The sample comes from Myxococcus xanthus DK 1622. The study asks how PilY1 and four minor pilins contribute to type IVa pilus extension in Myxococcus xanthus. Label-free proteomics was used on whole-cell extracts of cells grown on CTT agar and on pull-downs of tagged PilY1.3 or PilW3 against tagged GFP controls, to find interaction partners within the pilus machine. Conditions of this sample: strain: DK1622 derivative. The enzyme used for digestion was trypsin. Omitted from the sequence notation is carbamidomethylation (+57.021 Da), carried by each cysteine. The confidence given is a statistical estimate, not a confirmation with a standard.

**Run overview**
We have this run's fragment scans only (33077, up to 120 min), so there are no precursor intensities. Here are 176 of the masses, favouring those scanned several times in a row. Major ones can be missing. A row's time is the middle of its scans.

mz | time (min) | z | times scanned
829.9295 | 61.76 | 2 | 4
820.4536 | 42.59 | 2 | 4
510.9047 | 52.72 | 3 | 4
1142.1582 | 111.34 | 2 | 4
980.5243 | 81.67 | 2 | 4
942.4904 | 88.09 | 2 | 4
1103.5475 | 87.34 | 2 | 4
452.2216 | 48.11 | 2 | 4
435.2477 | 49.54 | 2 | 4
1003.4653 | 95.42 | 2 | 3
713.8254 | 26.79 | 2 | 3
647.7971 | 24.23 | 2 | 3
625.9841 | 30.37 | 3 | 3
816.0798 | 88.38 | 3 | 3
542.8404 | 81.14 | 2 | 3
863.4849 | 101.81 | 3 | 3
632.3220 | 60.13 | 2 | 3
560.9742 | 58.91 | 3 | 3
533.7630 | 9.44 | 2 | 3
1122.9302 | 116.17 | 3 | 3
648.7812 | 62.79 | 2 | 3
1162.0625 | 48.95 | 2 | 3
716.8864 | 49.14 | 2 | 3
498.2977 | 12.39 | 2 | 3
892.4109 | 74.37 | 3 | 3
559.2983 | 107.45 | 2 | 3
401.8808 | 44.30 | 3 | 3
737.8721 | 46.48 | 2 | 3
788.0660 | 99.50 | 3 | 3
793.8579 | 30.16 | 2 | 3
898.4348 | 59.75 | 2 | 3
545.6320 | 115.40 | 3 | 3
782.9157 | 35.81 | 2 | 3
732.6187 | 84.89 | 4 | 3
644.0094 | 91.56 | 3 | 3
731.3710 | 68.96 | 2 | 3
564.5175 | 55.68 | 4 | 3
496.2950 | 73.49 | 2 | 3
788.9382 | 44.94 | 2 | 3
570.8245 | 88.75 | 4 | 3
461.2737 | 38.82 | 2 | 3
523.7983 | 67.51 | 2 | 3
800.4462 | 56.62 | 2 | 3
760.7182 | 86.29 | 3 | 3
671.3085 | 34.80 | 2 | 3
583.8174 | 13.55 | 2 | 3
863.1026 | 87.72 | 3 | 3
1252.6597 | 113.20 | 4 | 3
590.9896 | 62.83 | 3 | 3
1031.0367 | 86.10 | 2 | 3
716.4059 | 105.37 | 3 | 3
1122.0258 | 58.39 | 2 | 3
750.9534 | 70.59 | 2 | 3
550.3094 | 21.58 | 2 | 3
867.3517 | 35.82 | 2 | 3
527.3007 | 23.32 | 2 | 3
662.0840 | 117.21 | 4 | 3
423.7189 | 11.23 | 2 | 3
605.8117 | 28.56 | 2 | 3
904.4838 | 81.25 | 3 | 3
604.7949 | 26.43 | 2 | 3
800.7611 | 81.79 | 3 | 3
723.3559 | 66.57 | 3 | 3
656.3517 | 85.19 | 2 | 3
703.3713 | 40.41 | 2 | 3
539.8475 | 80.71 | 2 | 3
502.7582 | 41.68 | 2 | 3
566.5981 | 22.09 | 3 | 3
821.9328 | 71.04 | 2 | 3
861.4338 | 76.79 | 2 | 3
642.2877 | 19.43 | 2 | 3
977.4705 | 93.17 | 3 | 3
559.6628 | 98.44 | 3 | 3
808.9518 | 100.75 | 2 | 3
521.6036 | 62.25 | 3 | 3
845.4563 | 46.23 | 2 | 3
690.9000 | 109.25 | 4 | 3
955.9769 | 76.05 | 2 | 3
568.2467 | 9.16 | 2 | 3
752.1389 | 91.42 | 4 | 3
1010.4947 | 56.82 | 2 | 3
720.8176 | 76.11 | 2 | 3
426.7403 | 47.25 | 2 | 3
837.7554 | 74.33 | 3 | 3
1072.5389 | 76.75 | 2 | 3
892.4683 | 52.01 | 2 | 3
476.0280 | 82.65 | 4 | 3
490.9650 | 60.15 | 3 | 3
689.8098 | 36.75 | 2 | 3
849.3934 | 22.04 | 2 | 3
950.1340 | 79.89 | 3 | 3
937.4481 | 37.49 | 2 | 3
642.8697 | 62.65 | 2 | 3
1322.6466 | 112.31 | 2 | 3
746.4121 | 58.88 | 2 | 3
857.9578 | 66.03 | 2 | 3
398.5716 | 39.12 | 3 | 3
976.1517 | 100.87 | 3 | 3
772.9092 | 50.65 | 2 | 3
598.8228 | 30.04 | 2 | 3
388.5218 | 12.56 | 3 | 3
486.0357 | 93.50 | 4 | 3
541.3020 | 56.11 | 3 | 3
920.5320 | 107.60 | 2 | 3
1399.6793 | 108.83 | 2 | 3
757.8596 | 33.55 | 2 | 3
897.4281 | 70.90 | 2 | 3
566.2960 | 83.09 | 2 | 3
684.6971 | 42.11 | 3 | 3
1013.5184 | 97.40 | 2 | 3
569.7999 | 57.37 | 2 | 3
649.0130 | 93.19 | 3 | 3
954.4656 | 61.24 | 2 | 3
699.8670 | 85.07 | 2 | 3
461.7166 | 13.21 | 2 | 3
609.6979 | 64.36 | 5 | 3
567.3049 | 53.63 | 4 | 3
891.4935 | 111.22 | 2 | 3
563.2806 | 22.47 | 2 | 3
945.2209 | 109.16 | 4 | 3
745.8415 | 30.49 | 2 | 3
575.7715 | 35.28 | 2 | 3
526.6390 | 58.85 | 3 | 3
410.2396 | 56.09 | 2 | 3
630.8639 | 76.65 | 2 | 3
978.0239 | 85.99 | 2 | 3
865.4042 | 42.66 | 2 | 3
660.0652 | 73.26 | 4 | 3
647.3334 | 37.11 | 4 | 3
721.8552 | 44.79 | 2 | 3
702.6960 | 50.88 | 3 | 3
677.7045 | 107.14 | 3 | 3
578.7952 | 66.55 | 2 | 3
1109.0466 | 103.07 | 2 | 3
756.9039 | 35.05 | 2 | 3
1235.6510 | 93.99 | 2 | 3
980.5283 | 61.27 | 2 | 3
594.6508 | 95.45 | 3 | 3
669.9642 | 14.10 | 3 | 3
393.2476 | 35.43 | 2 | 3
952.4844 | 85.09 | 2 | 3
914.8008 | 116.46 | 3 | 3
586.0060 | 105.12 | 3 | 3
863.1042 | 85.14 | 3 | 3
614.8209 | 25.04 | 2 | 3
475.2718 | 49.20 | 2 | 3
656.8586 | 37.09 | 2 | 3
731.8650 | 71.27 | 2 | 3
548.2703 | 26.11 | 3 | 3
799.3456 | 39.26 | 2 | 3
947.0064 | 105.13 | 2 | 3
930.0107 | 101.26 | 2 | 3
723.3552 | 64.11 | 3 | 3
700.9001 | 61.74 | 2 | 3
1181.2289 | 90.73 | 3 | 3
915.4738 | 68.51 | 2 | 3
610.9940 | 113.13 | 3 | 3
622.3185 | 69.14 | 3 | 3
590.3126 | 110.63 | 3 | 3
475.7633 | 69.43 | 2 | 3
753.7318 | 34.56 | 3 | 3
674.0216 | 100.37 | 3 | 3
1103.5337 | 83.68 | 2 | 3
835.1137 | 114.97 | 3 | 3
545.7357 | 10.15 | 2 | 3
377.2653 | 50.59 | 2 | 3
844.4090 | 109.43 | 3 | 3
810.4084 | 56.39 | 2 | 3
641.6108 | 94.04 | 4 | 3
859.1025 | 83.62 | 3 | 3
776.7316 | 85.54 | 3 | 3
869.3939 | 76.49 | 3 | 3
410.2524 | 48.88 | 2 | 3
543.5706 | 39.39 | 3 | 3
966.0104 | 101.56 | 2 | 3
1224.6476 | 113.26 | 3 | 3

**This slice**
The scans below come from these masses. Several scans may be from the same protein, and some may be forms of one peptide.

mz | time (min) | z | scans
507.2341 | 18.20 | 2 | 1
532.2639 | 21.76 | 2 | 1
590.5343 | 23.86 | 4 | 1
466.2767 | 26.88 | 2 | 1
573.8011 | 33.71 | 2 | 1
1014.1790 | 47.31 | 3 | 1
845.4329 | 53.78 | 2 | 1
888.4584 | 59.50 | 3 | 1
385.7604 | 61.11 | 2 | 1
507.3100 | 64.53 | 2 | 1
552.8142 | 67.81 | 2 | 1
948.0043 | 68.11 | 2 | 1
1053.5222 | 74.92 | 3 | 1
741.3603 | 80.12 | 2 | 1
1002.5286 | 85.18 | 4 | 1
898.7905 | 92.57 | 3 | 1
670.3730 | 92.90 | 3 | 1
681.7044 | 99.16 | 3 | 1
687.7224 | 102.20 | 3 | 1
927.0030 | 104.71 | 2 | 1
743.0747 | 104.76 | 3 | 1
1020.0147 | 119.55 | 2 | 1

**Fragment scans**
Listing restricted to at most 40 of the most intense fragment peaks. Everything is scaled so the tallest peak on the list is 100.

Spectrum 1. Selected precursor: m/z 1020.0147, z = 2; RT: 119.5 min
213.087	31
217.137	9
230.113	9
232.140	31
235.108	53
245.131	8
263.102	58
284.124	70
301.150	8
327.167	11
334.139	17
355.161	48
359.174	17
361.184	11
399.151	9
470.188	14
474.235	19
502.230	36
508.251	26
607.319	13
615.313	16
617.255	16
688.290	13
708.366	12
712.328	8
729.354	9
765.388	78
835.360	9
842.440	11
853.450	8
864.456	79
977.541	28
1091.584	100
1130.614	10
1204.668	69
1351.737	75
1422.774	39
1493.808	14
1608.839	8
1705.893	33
Assignment: DFAPDAAFINIVGTVFEGR (very high, 99%)
Labelled peaks:
PD internal	213.087
y2	232.140
a2	235.108
b2	263.102
APD internal	284.124
b3	334.139
APDA internal	355.161
y3	361.184
PDAAF internal	502.230
y4	508.251
y5	607.319
PDAAFI internal	615.313
b6	617.255
b7	688.290
y6	708.366
y7	765.388
b8	835.360
y16++	853.450
y8	864.456
y9	977.541
y10	1091.584
y11	1204.668
y12	1351.737
y13	1422.774
y14	1493.808
y15	1608.839
y16	1705.893

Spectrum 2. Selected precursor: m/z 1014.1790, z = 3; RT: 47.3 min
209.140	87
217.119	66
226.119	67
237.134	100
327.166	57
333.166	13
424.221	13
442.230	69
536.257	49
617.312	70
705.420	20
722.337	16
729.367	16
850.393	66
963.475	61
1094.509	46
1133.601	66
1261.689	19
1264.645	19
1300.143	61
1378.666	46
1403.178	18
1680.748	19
Assignment: HVNGQWQIMAGQNTDVKPRPQAAAPQTP (high, 90%)
Labelled peaks:
a2	209.140
y2	217.119
PQ internal	226.119
b2	237.134
y3-H2O	327.166
b3-H2O	333.166
y4-H2O	424.221
y4	442.230
b5	536.257
b6	722.337
b7	850.393
b8	963.475
b9	1094.509
y11	1133.601
y12	1261.689
b23++	1264.645
b24++	1300.143
b15	1680.748

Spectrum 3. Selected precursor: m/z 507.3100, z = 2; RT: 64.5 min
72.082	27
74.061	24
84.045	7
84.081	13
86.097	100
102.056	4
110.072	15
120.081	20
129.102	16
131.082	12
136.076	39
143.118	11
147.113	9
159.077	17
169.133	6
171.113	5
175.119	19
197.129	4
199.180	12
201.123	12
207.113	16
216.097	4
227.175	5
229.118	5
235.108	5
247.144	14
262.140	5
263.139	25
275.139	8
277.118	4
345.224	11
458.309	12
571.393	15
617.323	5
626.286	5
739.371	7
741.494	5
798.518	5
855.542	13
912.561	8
Assignment: TGGGGLLLGLR (very high, 99%)
Labelled peaks:
a1	74.061
immonium L/I	86.097
a2	131.082
GL-CO internal	143.118
b2	159.077
GL internal	171.113
y1	175.119
LL-CO internal	199.180
b3	216.097
LL internal	227.175
y3	345.224
y4	458.309
y5	571.393
y7	741.494
y8	798.518
y9	855.542
y10	912.561

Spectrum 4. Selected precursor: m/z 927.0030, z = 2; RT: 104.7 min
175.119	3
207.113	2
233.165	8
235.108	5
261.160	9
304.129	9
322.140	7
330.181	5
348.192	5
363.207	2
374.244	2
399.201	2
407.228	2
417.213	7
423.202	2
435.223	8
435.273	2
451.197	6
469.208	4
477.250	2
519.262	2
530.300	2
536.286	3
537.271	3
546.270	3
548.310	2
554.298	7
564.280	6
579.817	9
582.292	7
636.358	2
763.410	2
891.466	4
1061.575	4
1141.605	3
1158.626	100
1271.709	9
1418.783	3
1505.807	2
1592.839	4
Assignment: IFSSFIPGLQQAEFLR (very high, 99%)
Labelled peaks:
y1	175.119
FS-CO internal	207.113
a2	233.165
FS internal	235.108
b2	261.160
FSS-H2O internal	304.129
FSS internal	322.140
b3-H2O	330.181
b3	348.192
a4	407.228
b4-H2O	417.213
b4	435.223
y3	435.273
FSSF internal	469.208
a5	554.298
b5-H2O	564.280
y10++	579.817
b5	582.292
y11++	636.358
y6	763.410
y7	891.466
y9	1061.575
y10-NH3	1141.605
y10	1158.626
y11	1271.709
y12	1418.783
y13	1505.807
y14	1592.839

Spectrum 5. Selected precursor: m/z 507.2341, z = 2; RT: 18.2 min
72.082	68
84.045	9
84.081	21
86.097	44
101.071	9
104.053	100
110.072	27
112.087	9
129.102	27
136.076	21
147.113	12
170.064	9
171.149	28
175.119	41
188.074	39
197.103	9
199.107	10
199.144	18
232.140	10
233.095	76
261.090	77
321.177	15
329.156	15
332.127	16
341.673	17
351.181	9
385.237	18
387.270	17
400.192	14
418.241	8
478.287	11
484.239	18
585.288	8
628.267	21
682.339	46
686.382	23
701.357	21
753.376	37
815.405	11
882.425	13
Assignment: MEAPTYSSK (very high, 99%)
Labelled peaks:
immonium E-H2O	84.045
immonium K-NH3	84.081
immonium M	104.053
y1-H2O	129.102
immonium Y	136.076
y1	147.113
PT internal	199.107
a2	233.095
b2	261.090
y3	321.177
b3	332.127
y6++	341.673
y4	484.239
y5	585.288
y6	682.339
y7	753.376
y8	882.425

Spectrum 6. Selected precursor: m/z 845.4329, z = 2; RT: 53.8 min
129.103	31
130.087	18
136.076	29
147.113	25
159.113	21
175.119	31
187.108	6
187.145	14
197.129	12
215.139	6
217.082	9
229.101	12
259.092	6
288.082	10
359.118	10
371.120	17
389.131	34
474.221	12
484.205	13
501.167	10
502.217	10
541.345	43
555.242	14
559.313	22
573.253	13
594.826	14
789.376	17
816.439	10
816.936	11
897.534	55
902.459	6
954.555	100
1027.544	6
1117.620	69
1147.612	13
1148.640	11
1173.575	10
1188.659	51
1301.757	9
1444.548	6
Assignment: GDDTLAYGPMKPVGLR (very high, 99%)
Labelled peaks:
immonium Y	136.076
y1	175.119
TL-CO internal	187.145
PV internal	197.129
TL internal	215.139
DT internal	217.082
PM internal	229.101
b3	288.082
b4-H2O	371.120
b4	389.131
a5	474.221
b5-H2O	484.205
b5	502.217
y5	541.345
b6-H2O	555.242
y10++	559.313
b6	573.253
y11++	594.826
y15++	816.936
y8	897.534
y9	954.555
y10	1117.620
y11	1188.659
y12	1301.757

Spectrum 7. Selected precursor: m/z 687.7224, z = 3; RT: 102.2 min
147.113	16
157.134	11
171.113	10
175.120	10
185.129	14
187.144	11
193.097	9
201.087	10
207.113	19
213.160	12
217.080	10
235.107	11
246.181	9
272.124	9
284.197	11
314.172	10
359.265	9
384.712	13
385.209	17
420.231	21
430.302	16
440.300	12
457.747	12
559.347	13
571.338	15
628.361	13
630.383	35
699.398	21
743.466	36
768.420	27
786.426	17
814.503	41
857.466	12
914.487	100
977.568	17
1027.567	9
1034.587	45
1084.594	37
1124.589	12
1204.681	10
Assignment: RALVMGASAGLGYAIAEALVK (very high, 99%)
Labelled peaks:
y1	147.113
AL-CO internal	157.134
GL internal	171.113
AL internal	185.129
AE internal	201.087
YA-CO internal	207.113
LV internal	213.160
YA internal	235.107
y2	246.181
AEA internal	272.124
ALV internal	284.197
IAE internal	314.172
y3	359.265
b8-H2O++	384.712
AIAE internal	385.209
b9-H2O++	420.231
y4	430.302
b4	440.300
b10++	457.747
y5	559.347
b5	571.338
b6	628.361
y6	630.383
b7	699.398
y7	743.466
b8-H2O	768.420
b8	786.426
y8	814.503
b9	857.466
b10	914.487
y9	977.568
b11	1027.567
y10	1034.587
b12	1084.594

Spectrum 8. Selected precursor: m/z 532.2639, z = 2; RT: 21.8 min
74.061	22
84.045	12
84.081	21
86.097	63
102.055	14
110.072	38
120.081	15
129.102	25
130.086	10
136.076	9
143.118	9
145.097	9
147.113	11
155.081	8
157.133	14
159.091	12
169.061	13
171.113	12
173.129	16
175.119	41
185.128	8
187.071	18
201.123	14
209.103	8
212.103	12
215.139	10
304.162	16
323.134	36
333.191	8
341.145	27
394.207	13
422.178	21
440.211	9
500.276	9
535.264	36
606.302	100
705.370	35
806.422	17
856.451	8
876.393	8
Assignment: EGATVAICSR (very high, 99%)
Labelled peaks:
immonium T	74.061
immonium E-H2O	84.045
immonium L/I	86.097
a1	102.055
VA-CO internal	143.118
AI-CO internal	157.133
b2-H2O	169.061
VA internal	171.113
TV-CO internal	173.129
y1	175.119
AI internal	185.128
b2	187.071
TV internal	201.123
b4-H2O	341.145
y3	422.178
b5-H2O	440.211
y4	535.264
y5	606.302
y6	705.370
y7	806.422

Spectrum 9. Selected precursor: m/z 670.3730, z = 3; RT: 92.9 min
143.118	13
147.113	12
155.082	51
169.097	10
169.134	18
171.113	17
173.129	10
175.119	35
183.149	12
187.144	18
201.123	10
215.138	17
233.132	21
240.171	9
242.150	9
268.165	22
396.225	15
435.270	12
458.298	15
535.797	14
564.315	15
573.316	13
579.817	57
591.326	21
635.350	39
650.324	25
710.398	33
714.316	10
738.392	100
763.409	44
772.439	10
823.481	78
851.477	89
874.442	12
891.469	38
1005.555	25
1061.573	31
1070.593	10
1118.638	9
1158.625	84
Against scan 4, this peptide measures about 156.11 Da heavier. The peaks in common include scan 4's y1, y3, y6, y7, y9, y10 and y10++. Shifted by that mass: scan 4's b4 to 591.326 (b5 here), b5 to 738.392 (b6 here).
Assignment: RIFSSFIPGLQQAEFLR (very high, 99%)
Labelled peaks:
GL-CO internal	143.118
PG internal	155.082
GL internal	171.113
y1	175.119
LQ internal	242.150
IPG internal	268.165
PGLQ internal	396.225
y3	435.270
y4	564.315
b5-H2O	573.316
y10++	579.817
b5	591.326
y5	635.350
a6	710.398
b6	738.392
y6	763.409
a7	823.481
b7	851.477
y7-NH3	874.442
y7	891.469
b9	1005.555
y9	1061.573
b10	1118.638
y10	1158.625

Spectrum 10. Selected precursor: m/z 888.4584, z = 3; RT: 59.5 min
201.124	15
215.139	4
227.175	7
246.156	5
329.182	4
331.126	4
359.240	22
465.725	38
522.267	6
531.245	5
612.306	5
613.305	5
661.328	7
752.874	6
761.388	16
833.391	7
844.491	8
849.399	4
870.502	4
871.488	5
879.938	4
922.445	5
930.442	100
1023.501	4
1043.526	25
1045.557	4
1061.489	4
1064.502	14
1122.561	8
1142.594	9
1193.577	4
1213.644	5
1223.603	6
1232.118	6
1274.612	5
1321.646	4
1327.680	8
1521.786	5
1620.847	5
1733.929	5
Assignment: TVSNEVAQHGVTLNAVLPGYHATER (very high, 99%)
Labelled peaks:
b2	201.124
TL internal	215.139
TLN internal	329.182
SNE internal	331.126
y8++	465.725
y9++	522.267
b5	531.245
b12++	612.306
y5	613.305
b15-NH3++	752.874
b15++	761.388
y7	833.391
y8	930.442
b10	1023.501
y9	1043.526
b11	1122.561
y10	1142.594
y11	1213.644
b12	1223.603
y23++	1232.118
y12	1327.680
b15	1521.786
b16	1620.847
b17	1733.929

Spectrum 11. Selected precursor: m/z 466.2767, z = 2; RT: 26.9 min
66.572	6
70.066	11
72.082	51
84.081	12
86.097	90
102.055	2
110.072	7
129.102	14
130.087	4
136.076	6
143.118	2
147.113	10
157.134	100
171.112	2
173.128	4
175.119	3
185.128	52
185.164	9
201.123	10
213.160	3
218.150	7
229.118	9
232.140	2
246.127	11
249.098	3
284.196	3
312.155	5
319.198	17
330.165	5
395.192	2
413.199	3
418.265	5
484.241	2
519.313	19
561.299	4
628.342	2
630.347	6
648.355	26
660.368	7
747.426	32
Assignment: ALVETVTAK (very high, 99%)
Labelled peaks:
immonium V	72.082
immonium K-NH3	84.081
immonium L/I	86.097
immonium E	102.055
y1-H2O	129.102
y1-NH3	130.087
y1	147.113
a2	157.134
b2	185.128
LV-CO internal	185.164
y2-NH3	201.123
LV internal	213.160
y2	218.150
VE internal	229.118
b3	284.196
VET-H2O internal	312.155
y3	319.198
VET internal	330.165
y4	418.265
y5	519.313
y6-H2O	630.347
y6	648.355
y7	747.426

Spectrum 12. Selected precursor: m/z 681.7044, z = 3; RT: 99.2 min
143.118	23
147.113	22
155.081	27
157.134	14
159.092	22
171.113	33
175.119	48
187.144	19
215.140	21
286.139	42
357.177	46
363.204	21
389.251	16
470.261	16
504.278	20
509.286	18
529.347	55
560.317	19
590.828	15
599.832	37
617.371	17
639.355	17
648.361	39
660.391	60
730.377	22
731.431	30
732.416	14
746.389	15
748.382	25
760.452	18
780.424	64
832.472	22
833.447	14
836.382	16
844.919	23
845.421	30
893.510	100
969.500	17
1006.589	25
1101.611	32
Assignment: LTGTEFVPPPATTAMGALLR (high, 90%)
Labelled peaks:
y1	175.119
a2	187.144
b2	215.140
PPPA internal	363.204
y5	529.347
y12-H2O++	590.828
y12++	599.832
y13-H2O++	639.355
y13++	648.361
y6	660.391
b7-H2O	730.377
y7	731.431
b7	748.382
y8	832.472
y11	1101.611
Looks chimeric with: GLDAILYLDTLR (2+, m/z 681.89): b2 171.113, b3 286.139, b4 357.177, y3 389.251, b5 470.261, y4 504.278, y6 780.424, y7 893.510, y8 1006.589

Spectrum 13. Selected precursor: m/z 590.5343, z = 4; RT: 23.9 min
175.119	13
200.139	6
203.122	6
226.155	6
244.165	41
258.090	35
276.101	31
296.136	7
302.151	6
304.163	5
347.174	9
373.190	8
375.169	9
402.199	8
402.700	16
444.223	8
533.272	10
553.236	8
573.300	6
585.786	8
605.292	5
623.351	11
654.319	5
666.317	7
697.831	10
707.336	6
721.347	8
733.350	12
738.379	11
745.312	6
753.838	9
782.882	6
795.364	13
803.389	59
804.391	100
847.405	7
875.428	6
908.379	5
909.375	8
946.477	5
Assignment: ASHEAGIEVASHSHAHDYALTR (very high, 99%)
Labelled peaks:
y1	175.119
b3	296.136
b6	553.236
y10++	585.786
y5	623.351
y11++	654.319
b7	666.317
y12++	697.831
b14++	707.336
y6-NH3	721.347
y13++	733.350
y6	738.379
y14++	782.882
b8	795.364
y15++	847.405
y8	946.477

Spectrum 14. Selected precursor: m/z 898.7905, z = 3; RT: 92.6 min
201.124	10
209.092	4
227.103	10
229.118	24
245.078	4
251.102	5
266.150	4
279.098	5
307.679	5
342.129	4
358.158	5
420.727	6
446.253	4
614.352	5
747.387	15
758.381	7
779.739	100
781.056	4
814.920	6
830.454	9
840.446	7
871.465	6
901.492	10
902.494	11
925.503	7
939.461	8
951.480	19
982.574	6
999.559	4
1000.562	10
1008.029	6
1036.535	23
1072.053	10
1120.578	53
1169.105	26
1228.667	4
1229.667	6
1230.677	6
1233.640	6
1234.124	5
Assignment: LDEPPAGLCILSGTLTSEPEWRPR (very high, 99%)
Labelled peaks:
a2	201.124
EP-H2O internal	209.092
EP internal	227.103
b2	229.118
DE internal	245.078
PPA internal	266.150
y4++	307.679
DEP internal	342.129
b3	358.158
y6++	420.727
y4	614.352
y13++	758.381
y21+++	779.739
y14++	814.920
y6	840.446
y15++	871.465
y16++	951.480
y17++	1008.029
y18++	1036.535
y19++	1072.053
y20++	1120.578
y21++	1169.105

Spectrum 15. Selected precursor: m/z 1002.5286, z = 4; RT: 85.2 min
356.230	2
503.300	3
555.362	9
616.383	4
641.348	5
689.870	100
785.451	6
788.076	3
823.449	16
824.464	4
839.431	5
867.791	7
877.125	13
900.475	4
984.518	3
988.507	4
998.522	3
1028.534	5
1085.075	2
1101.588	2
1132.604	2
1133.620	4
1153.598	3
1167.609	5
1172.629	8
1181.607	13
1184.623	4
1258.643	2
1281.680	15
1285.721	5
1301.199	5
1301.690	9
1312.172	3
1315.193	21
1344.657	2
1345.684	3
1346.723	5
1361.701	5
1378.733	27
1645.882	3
Assignment: KVQFIQEDLAIVDTTHEVTGHPGLPPGVQDTEPGLLR (very high, 99%)
Labelled peaks:
b3	356.230
b4	503.300
y5	555.362
b5	616.383
y12++	641.348
y13++	689.870
y7	785.451
b21+++	788.076
y16++	823.449
b23+++	839.431
b24+++	877.125
y8	900.475
b17++	984.518
b8	988.507
y9	1028.534
y21++	1085.075
b9	1101.588
y22++	1153.598
y11-NH3	1167.609
b10	1172.629
b21++	1181.607
y11	1184.623
b23++	1258.643
y12	1281.680
b11	1285.721
y25++	1312.172
b24++	1315.193
y26++	1361.701
y13	1378.733
y16	1645.882

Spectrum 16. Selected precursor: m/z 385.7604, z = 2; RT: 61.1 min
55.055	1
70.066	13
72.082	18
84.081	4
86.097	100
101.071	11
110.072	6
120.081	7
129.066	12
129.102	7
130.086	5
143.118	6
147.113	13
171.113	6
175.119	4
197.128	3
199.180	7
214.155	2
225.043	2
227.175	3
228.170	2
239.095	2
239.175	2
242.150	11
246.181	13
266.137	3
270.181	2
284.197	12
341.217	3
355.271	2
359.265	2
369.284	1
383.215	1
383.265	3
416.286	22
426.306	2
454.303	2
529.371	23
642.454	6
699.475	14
Assignment: AGLLGLVK (very high, 99%)
Labelled peaks:
immonium V	72.082
immonium K-NH3	84.081
immonium L/I	86.097
a2	101.071
b2	129.066
y1-H2O	129.102
y1-NH3	130.086
GL-CO internal	143.118
y1	147.113
GL internal	171.113
LL-CO internal	199.180
a3	214.155
LL internal	227.175
y2-H2O	228.170
b3	242.150
y2	246.181
GLV internal	270.181
GLL internal	284.197
GLLG internal	341.217
y3	359.265
LGLV internal	383.265
y4	416.286
y5	529.371
y6	642.454
y7	699.475

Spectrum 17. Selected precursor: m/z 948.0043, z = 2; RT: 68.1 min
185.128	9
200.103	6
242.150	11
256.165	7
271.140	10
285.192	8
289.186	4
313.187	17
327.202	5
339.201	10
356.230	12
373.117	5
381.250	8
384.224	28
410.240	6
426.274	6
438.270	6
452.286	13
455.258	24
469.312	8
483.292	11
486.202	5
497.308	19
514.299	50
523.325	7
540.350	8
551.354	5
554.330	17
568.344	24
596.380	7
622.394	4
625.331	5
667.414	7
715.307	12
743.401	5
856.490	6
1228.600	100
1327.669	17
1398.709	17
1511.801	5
Assignment: ALGAALAVPCDLTQPQAAK (very high, 99%)
Labelled peaks:
b2	185.128
QA internal	200.103
b3	242.150
AAL internal	256.165
QAA internal	271.140
a4	285.192
y3	289.186
b4	313.187
AALA internal	327.202
a5	356.230
PCD internal	373.117
LAVP internal	381.250
b5	384.224
a6	469.312
PCDL internal	486.202
b6	497.308
y5	514.299
a7	540.350
b7	568.344
y6-NH3	625.331
b8	667.414
PCDLTQ internal	715.307
y7	743.401
y8	856.490
y11	1228.600
y12	1327.669
y13	1398.709
y14	1511.801

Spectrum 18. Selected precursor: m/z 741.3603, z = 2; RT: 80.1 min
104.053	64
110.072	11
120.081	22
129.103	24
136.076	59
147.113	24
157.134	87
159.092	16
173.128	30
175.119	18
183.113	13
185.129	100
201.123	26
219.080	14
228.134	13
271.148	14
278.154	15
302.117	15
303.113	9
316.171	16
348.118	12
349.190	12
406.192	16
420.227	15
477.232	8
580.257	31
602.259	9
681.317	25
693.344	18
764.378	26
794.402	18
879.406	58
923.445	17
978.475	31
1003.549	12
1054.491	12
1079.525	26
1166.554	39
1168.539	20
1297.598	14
Assignment: ALMSTVDALCAAMK (very high, 99%)
Labelled peaks:
immonium M	104.053
y1-H2O	129.103
y1	147.113
a2	157.134
TV-CO internal	173.128
TV-H2O internal	183.113
b2	185.129
TV internal	201.123
MS internal	219.080
y2	278.154
CAA internal	303.113
b3	316.171
y3	349.190
y4	420.227
y5	580.257
y6	693.344
y7	764.378
y8	879.406
y9	978.475
y10	1079.525
y11	1166.554
y12	1297.598

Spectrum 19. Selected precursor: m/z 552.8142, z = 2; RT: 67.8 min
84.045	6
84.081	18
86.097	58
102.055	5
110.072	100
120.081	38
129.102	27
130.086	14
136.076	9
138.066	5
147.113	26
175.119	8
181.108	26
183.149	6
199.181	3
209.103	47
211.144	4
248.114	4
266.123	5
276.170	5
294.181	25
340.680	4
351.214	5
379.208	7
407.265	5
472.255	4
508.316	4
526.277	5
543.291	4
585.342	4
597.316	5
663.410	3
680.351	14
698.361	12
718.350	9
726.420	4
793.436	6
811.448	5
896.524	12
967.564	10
Assignment: HAGIFATIFK (very high, 99%)
Labelled peaks:
immonium K-NH3	84.081
immonium L/I	86.097
immonium H	110.072
immonium F	120.081
y1-H2O	129.102
y1-NH3	130.086
y1	147.113
a2	181.108
b2	209.103
b3-H2O	248.114
b3	266.123
y2-H2O	276.170
y2	294.181
b7-H2O++	340.680
a4	351.214
b4	379.208
y3	407.265
y4	508.316
b5	526.277
b6	597.316
b7-H2O	680.351
b7	698.361
y6	726.420
b8-H2O	793.436
b8	811.448
y8	896.524
y9	967.564

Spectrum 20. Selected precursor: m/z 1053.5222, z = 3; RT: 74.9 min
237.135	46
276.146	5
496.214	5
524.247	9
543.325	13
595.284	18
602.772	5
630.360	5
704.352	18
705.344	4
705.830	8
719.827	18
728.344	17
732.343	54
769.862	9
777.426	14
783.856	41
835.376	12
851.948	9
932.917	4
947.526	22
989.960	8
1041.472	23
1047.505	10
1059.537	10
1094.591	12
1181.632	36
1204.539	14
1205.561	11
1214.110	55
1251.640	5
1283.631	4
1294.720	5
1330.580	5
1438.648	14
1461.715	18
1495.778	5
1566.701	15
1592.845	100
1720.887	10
Assignment: HVTGEAHPPDYPHQPSNISFGIFSPLTGR (very high, 99%)
Labelled peaks:
b2	237.135
b5	524.247
y5	543.325
b6	595.284
b11++	602.772
y6	630.360
a7	704.352
b13++	719.827
b7	732.343
y7	777.426
b14++	783.856
y16-H2O++	851.948
b17++	932.917
y9	947.526
b10	1041.472
parent-H2O+++	1047.505
y19++	1059.537
y10	1094.591
y11	1181.632
b11	1204.539
y22++	1214.110
y12	1294.720
b13	1438.648
y27++	1461.715
y14	1495.778
b14	1566.701
y15	1592.845
y16	1720.887

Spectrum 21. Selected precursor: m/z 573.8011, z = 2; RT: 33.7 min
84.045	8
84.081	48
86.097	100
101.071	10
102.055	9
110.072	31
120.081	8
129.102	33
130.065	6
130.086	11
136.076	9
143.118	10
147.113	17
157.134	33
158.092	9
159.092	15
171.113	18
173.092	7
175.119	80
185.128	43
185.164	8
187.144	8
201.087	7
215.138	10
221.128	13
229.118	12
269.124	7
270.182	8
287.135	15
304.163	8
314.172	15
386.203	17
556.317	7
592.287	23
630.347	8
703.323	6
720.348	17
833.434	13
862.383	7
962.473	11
Assignment: LAELQGMQTR (very high, 99%)
Labelled peaks:
immonium E-H2O	84.045
immonium L/I	86.097
immonium Q	101.071
immonium E	102.055
a2	157.134
y1-NH3	158.092
AE-CO internal	173.092
y1	175.119
b2	185.128
AE internal	201.087
b3	314.172
y5	592.287
y6-NH3	703.323
y6	720.348
y7	833.434
y8	962.473

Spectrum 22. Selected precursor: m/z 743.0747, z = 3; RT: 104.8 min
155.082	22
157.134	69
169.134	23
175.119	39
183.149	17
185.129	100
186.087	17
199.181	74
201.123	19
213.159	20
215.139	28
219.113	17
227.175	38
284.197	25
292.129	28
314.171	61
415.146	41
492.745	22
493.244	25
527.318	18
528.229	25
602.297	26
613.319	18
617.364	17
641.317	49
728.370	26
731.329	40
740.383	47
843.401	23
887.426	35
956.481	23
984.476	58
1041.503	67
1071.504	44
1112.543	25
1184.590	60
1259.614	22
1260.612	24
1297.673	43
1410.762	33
Assignment: LAELGYAVLLIDLDSQGHATK (high, 90%)
Labelled peaks:
a2	157.134
b2	185.129
AVL internal	284.197
GYA internal	292.129
b3	314.171
y7	728.370
y8	843.401
y9	956.481
y10	1071.504
y11	1184.590
y12	1297.673
y13	1410.762
Looks chimeric with: LLPDSDILVFAGPGVEYYTR (3+, m/z 742.39): y1 175.119, b2 227.175, y4 602.297, b6 641.317, y7 887.426, y8 984.476, y9 1041.503, y10 1112.543, y11 1259.614

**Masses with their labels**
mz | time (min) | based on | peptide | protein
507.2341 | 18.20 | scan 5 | MEAPTYSSK | pomZ
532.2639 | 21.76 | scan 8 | EGATVAICSR | Oxidoreductase, short chain dehydrogenase/reductase family (Q1DDU7)
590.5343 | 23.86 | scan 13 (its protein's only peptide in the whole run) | ASHEAGIEVASHSHAHDYALTR | Polysaccharide deacetylase domain protein (Q1DAZ0) (rests on one peptide)
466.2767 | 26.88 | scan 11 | ALVETVTAK | Oxidoreductase, short chain dehydrogenase/reductase family (Q1DDU7)
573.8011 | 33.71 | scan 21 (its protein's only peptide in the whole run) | LAELQGMQTR | Uncharacterized protein (Q1CWH4) (rests on one peptide)
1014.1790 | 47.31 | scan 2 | HVNGQWQIMAGQNTDVKPRPQAAAPQTP | DUF4440 domain-containing protein (Q1D4H9)
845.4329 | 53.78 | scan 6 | GDDTLAYGPMKPVGLR | trmFO
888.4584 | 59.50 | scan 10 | TVSNEVAQHGVTLNAVLPGYHATER | Oxidoreductase, short chain dehydrogenase/reductase family (Q1DDU7)
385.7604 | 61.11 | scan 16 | AGLLGLVK | Oxidoreductase, short chain dehydrogenase/reductase family (Q1DDU7)
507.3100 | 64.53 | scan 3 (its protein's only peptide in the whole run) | TGGGGLLLGLR | Uncharacterized protein (Q1D404) (rests on one peptide)
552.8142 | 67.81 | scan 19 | HAGIFATIFK | DUF4440 domain-containing protein (Q1D4H9)
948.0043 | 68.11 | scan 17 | ALGAALAVPCDLTQPQAAK | Oxidoreductase, short chain dehydrogenase/reductase family (Q1DDU7)
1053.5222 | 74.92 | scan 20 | HVTGEAHPPDYPHQPSNISFGIFSPLTGR | trmFO
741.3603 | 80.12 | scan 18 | ALMSTVDALCAAMK | Phospholipase/carboxylesterase family protein (Q1DD38)
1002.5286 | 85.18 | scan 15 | KVQFIQEDLAIVDTTHEVTGHPGLPPGVQDTEPGLLR | DUF4440 domain-containing protein (Q1D4H9)
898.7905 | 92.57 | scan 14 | LDEPPAGLCILSGTLTSEPEWRPR | Phospholipase/carboxylesterase family protein (Q1DD38)
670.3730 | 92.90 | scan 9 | RIFSSFIPGLQQAEFLR | trmFO
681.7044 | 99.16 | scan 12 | LTGTEFVPPPATTAMGALLR | trmFO
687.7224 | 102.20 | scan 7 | RALVMGASAGLGYAIAEALVK | Oxidoreductase, short chain dehydrogenase/reductase family (Q1DDU7)
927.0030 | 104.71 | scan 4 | IFSSFIPGLQQAEFLR | trmFO
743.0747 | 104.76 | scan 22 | LAELGYAVLLIDLDSQGHATK | pomZ
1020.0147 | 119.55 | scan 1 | DFAPDAAFINIVGTVFEGR | DUF4440 domain-containing protein (Q1D4H9)

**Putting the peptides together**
- Scans 1, 2, 15 and 19: 4 peptides of DUF4440 domain-containing protein (MXAN_4269, Q1D4H9). These scans cover residues 55-73, 80-89, 99-135 and 144-171 of its 171 residues.
- Scans 4, 6, 9, 12 and 20: 5 peptides of Methylenetetrahydrofolate--tRNA-(uracil-5-)-methyltransferase TrmFO (trmFO, Q9S449). These scans cover residues 239-254, 294-310 and 368-416 of its 457 residues.
- Scans 5 and 22: 2 peptides of Cell division protein PomZ (pomZ, Q1DEM0). These scans cover residues 1-9 and 77-97 of its 319 residues.
- Scans 7, 8, 10, 11, 16 and 17: 6 peptides of Oxidoreductase, short chain dehydrogenase/reductase family (MXAN_0915, Q1DDU7). These scans cover residues 9-39, 50-77 and 157-189 of its 245 residues.
- Scans 14 and 18: 2 peptides of Phospholipase/carboxylesterase family protein (MXAN_1175, Q1DD38). These scans cover residues 114-127 and 152-175 of its 244 residues.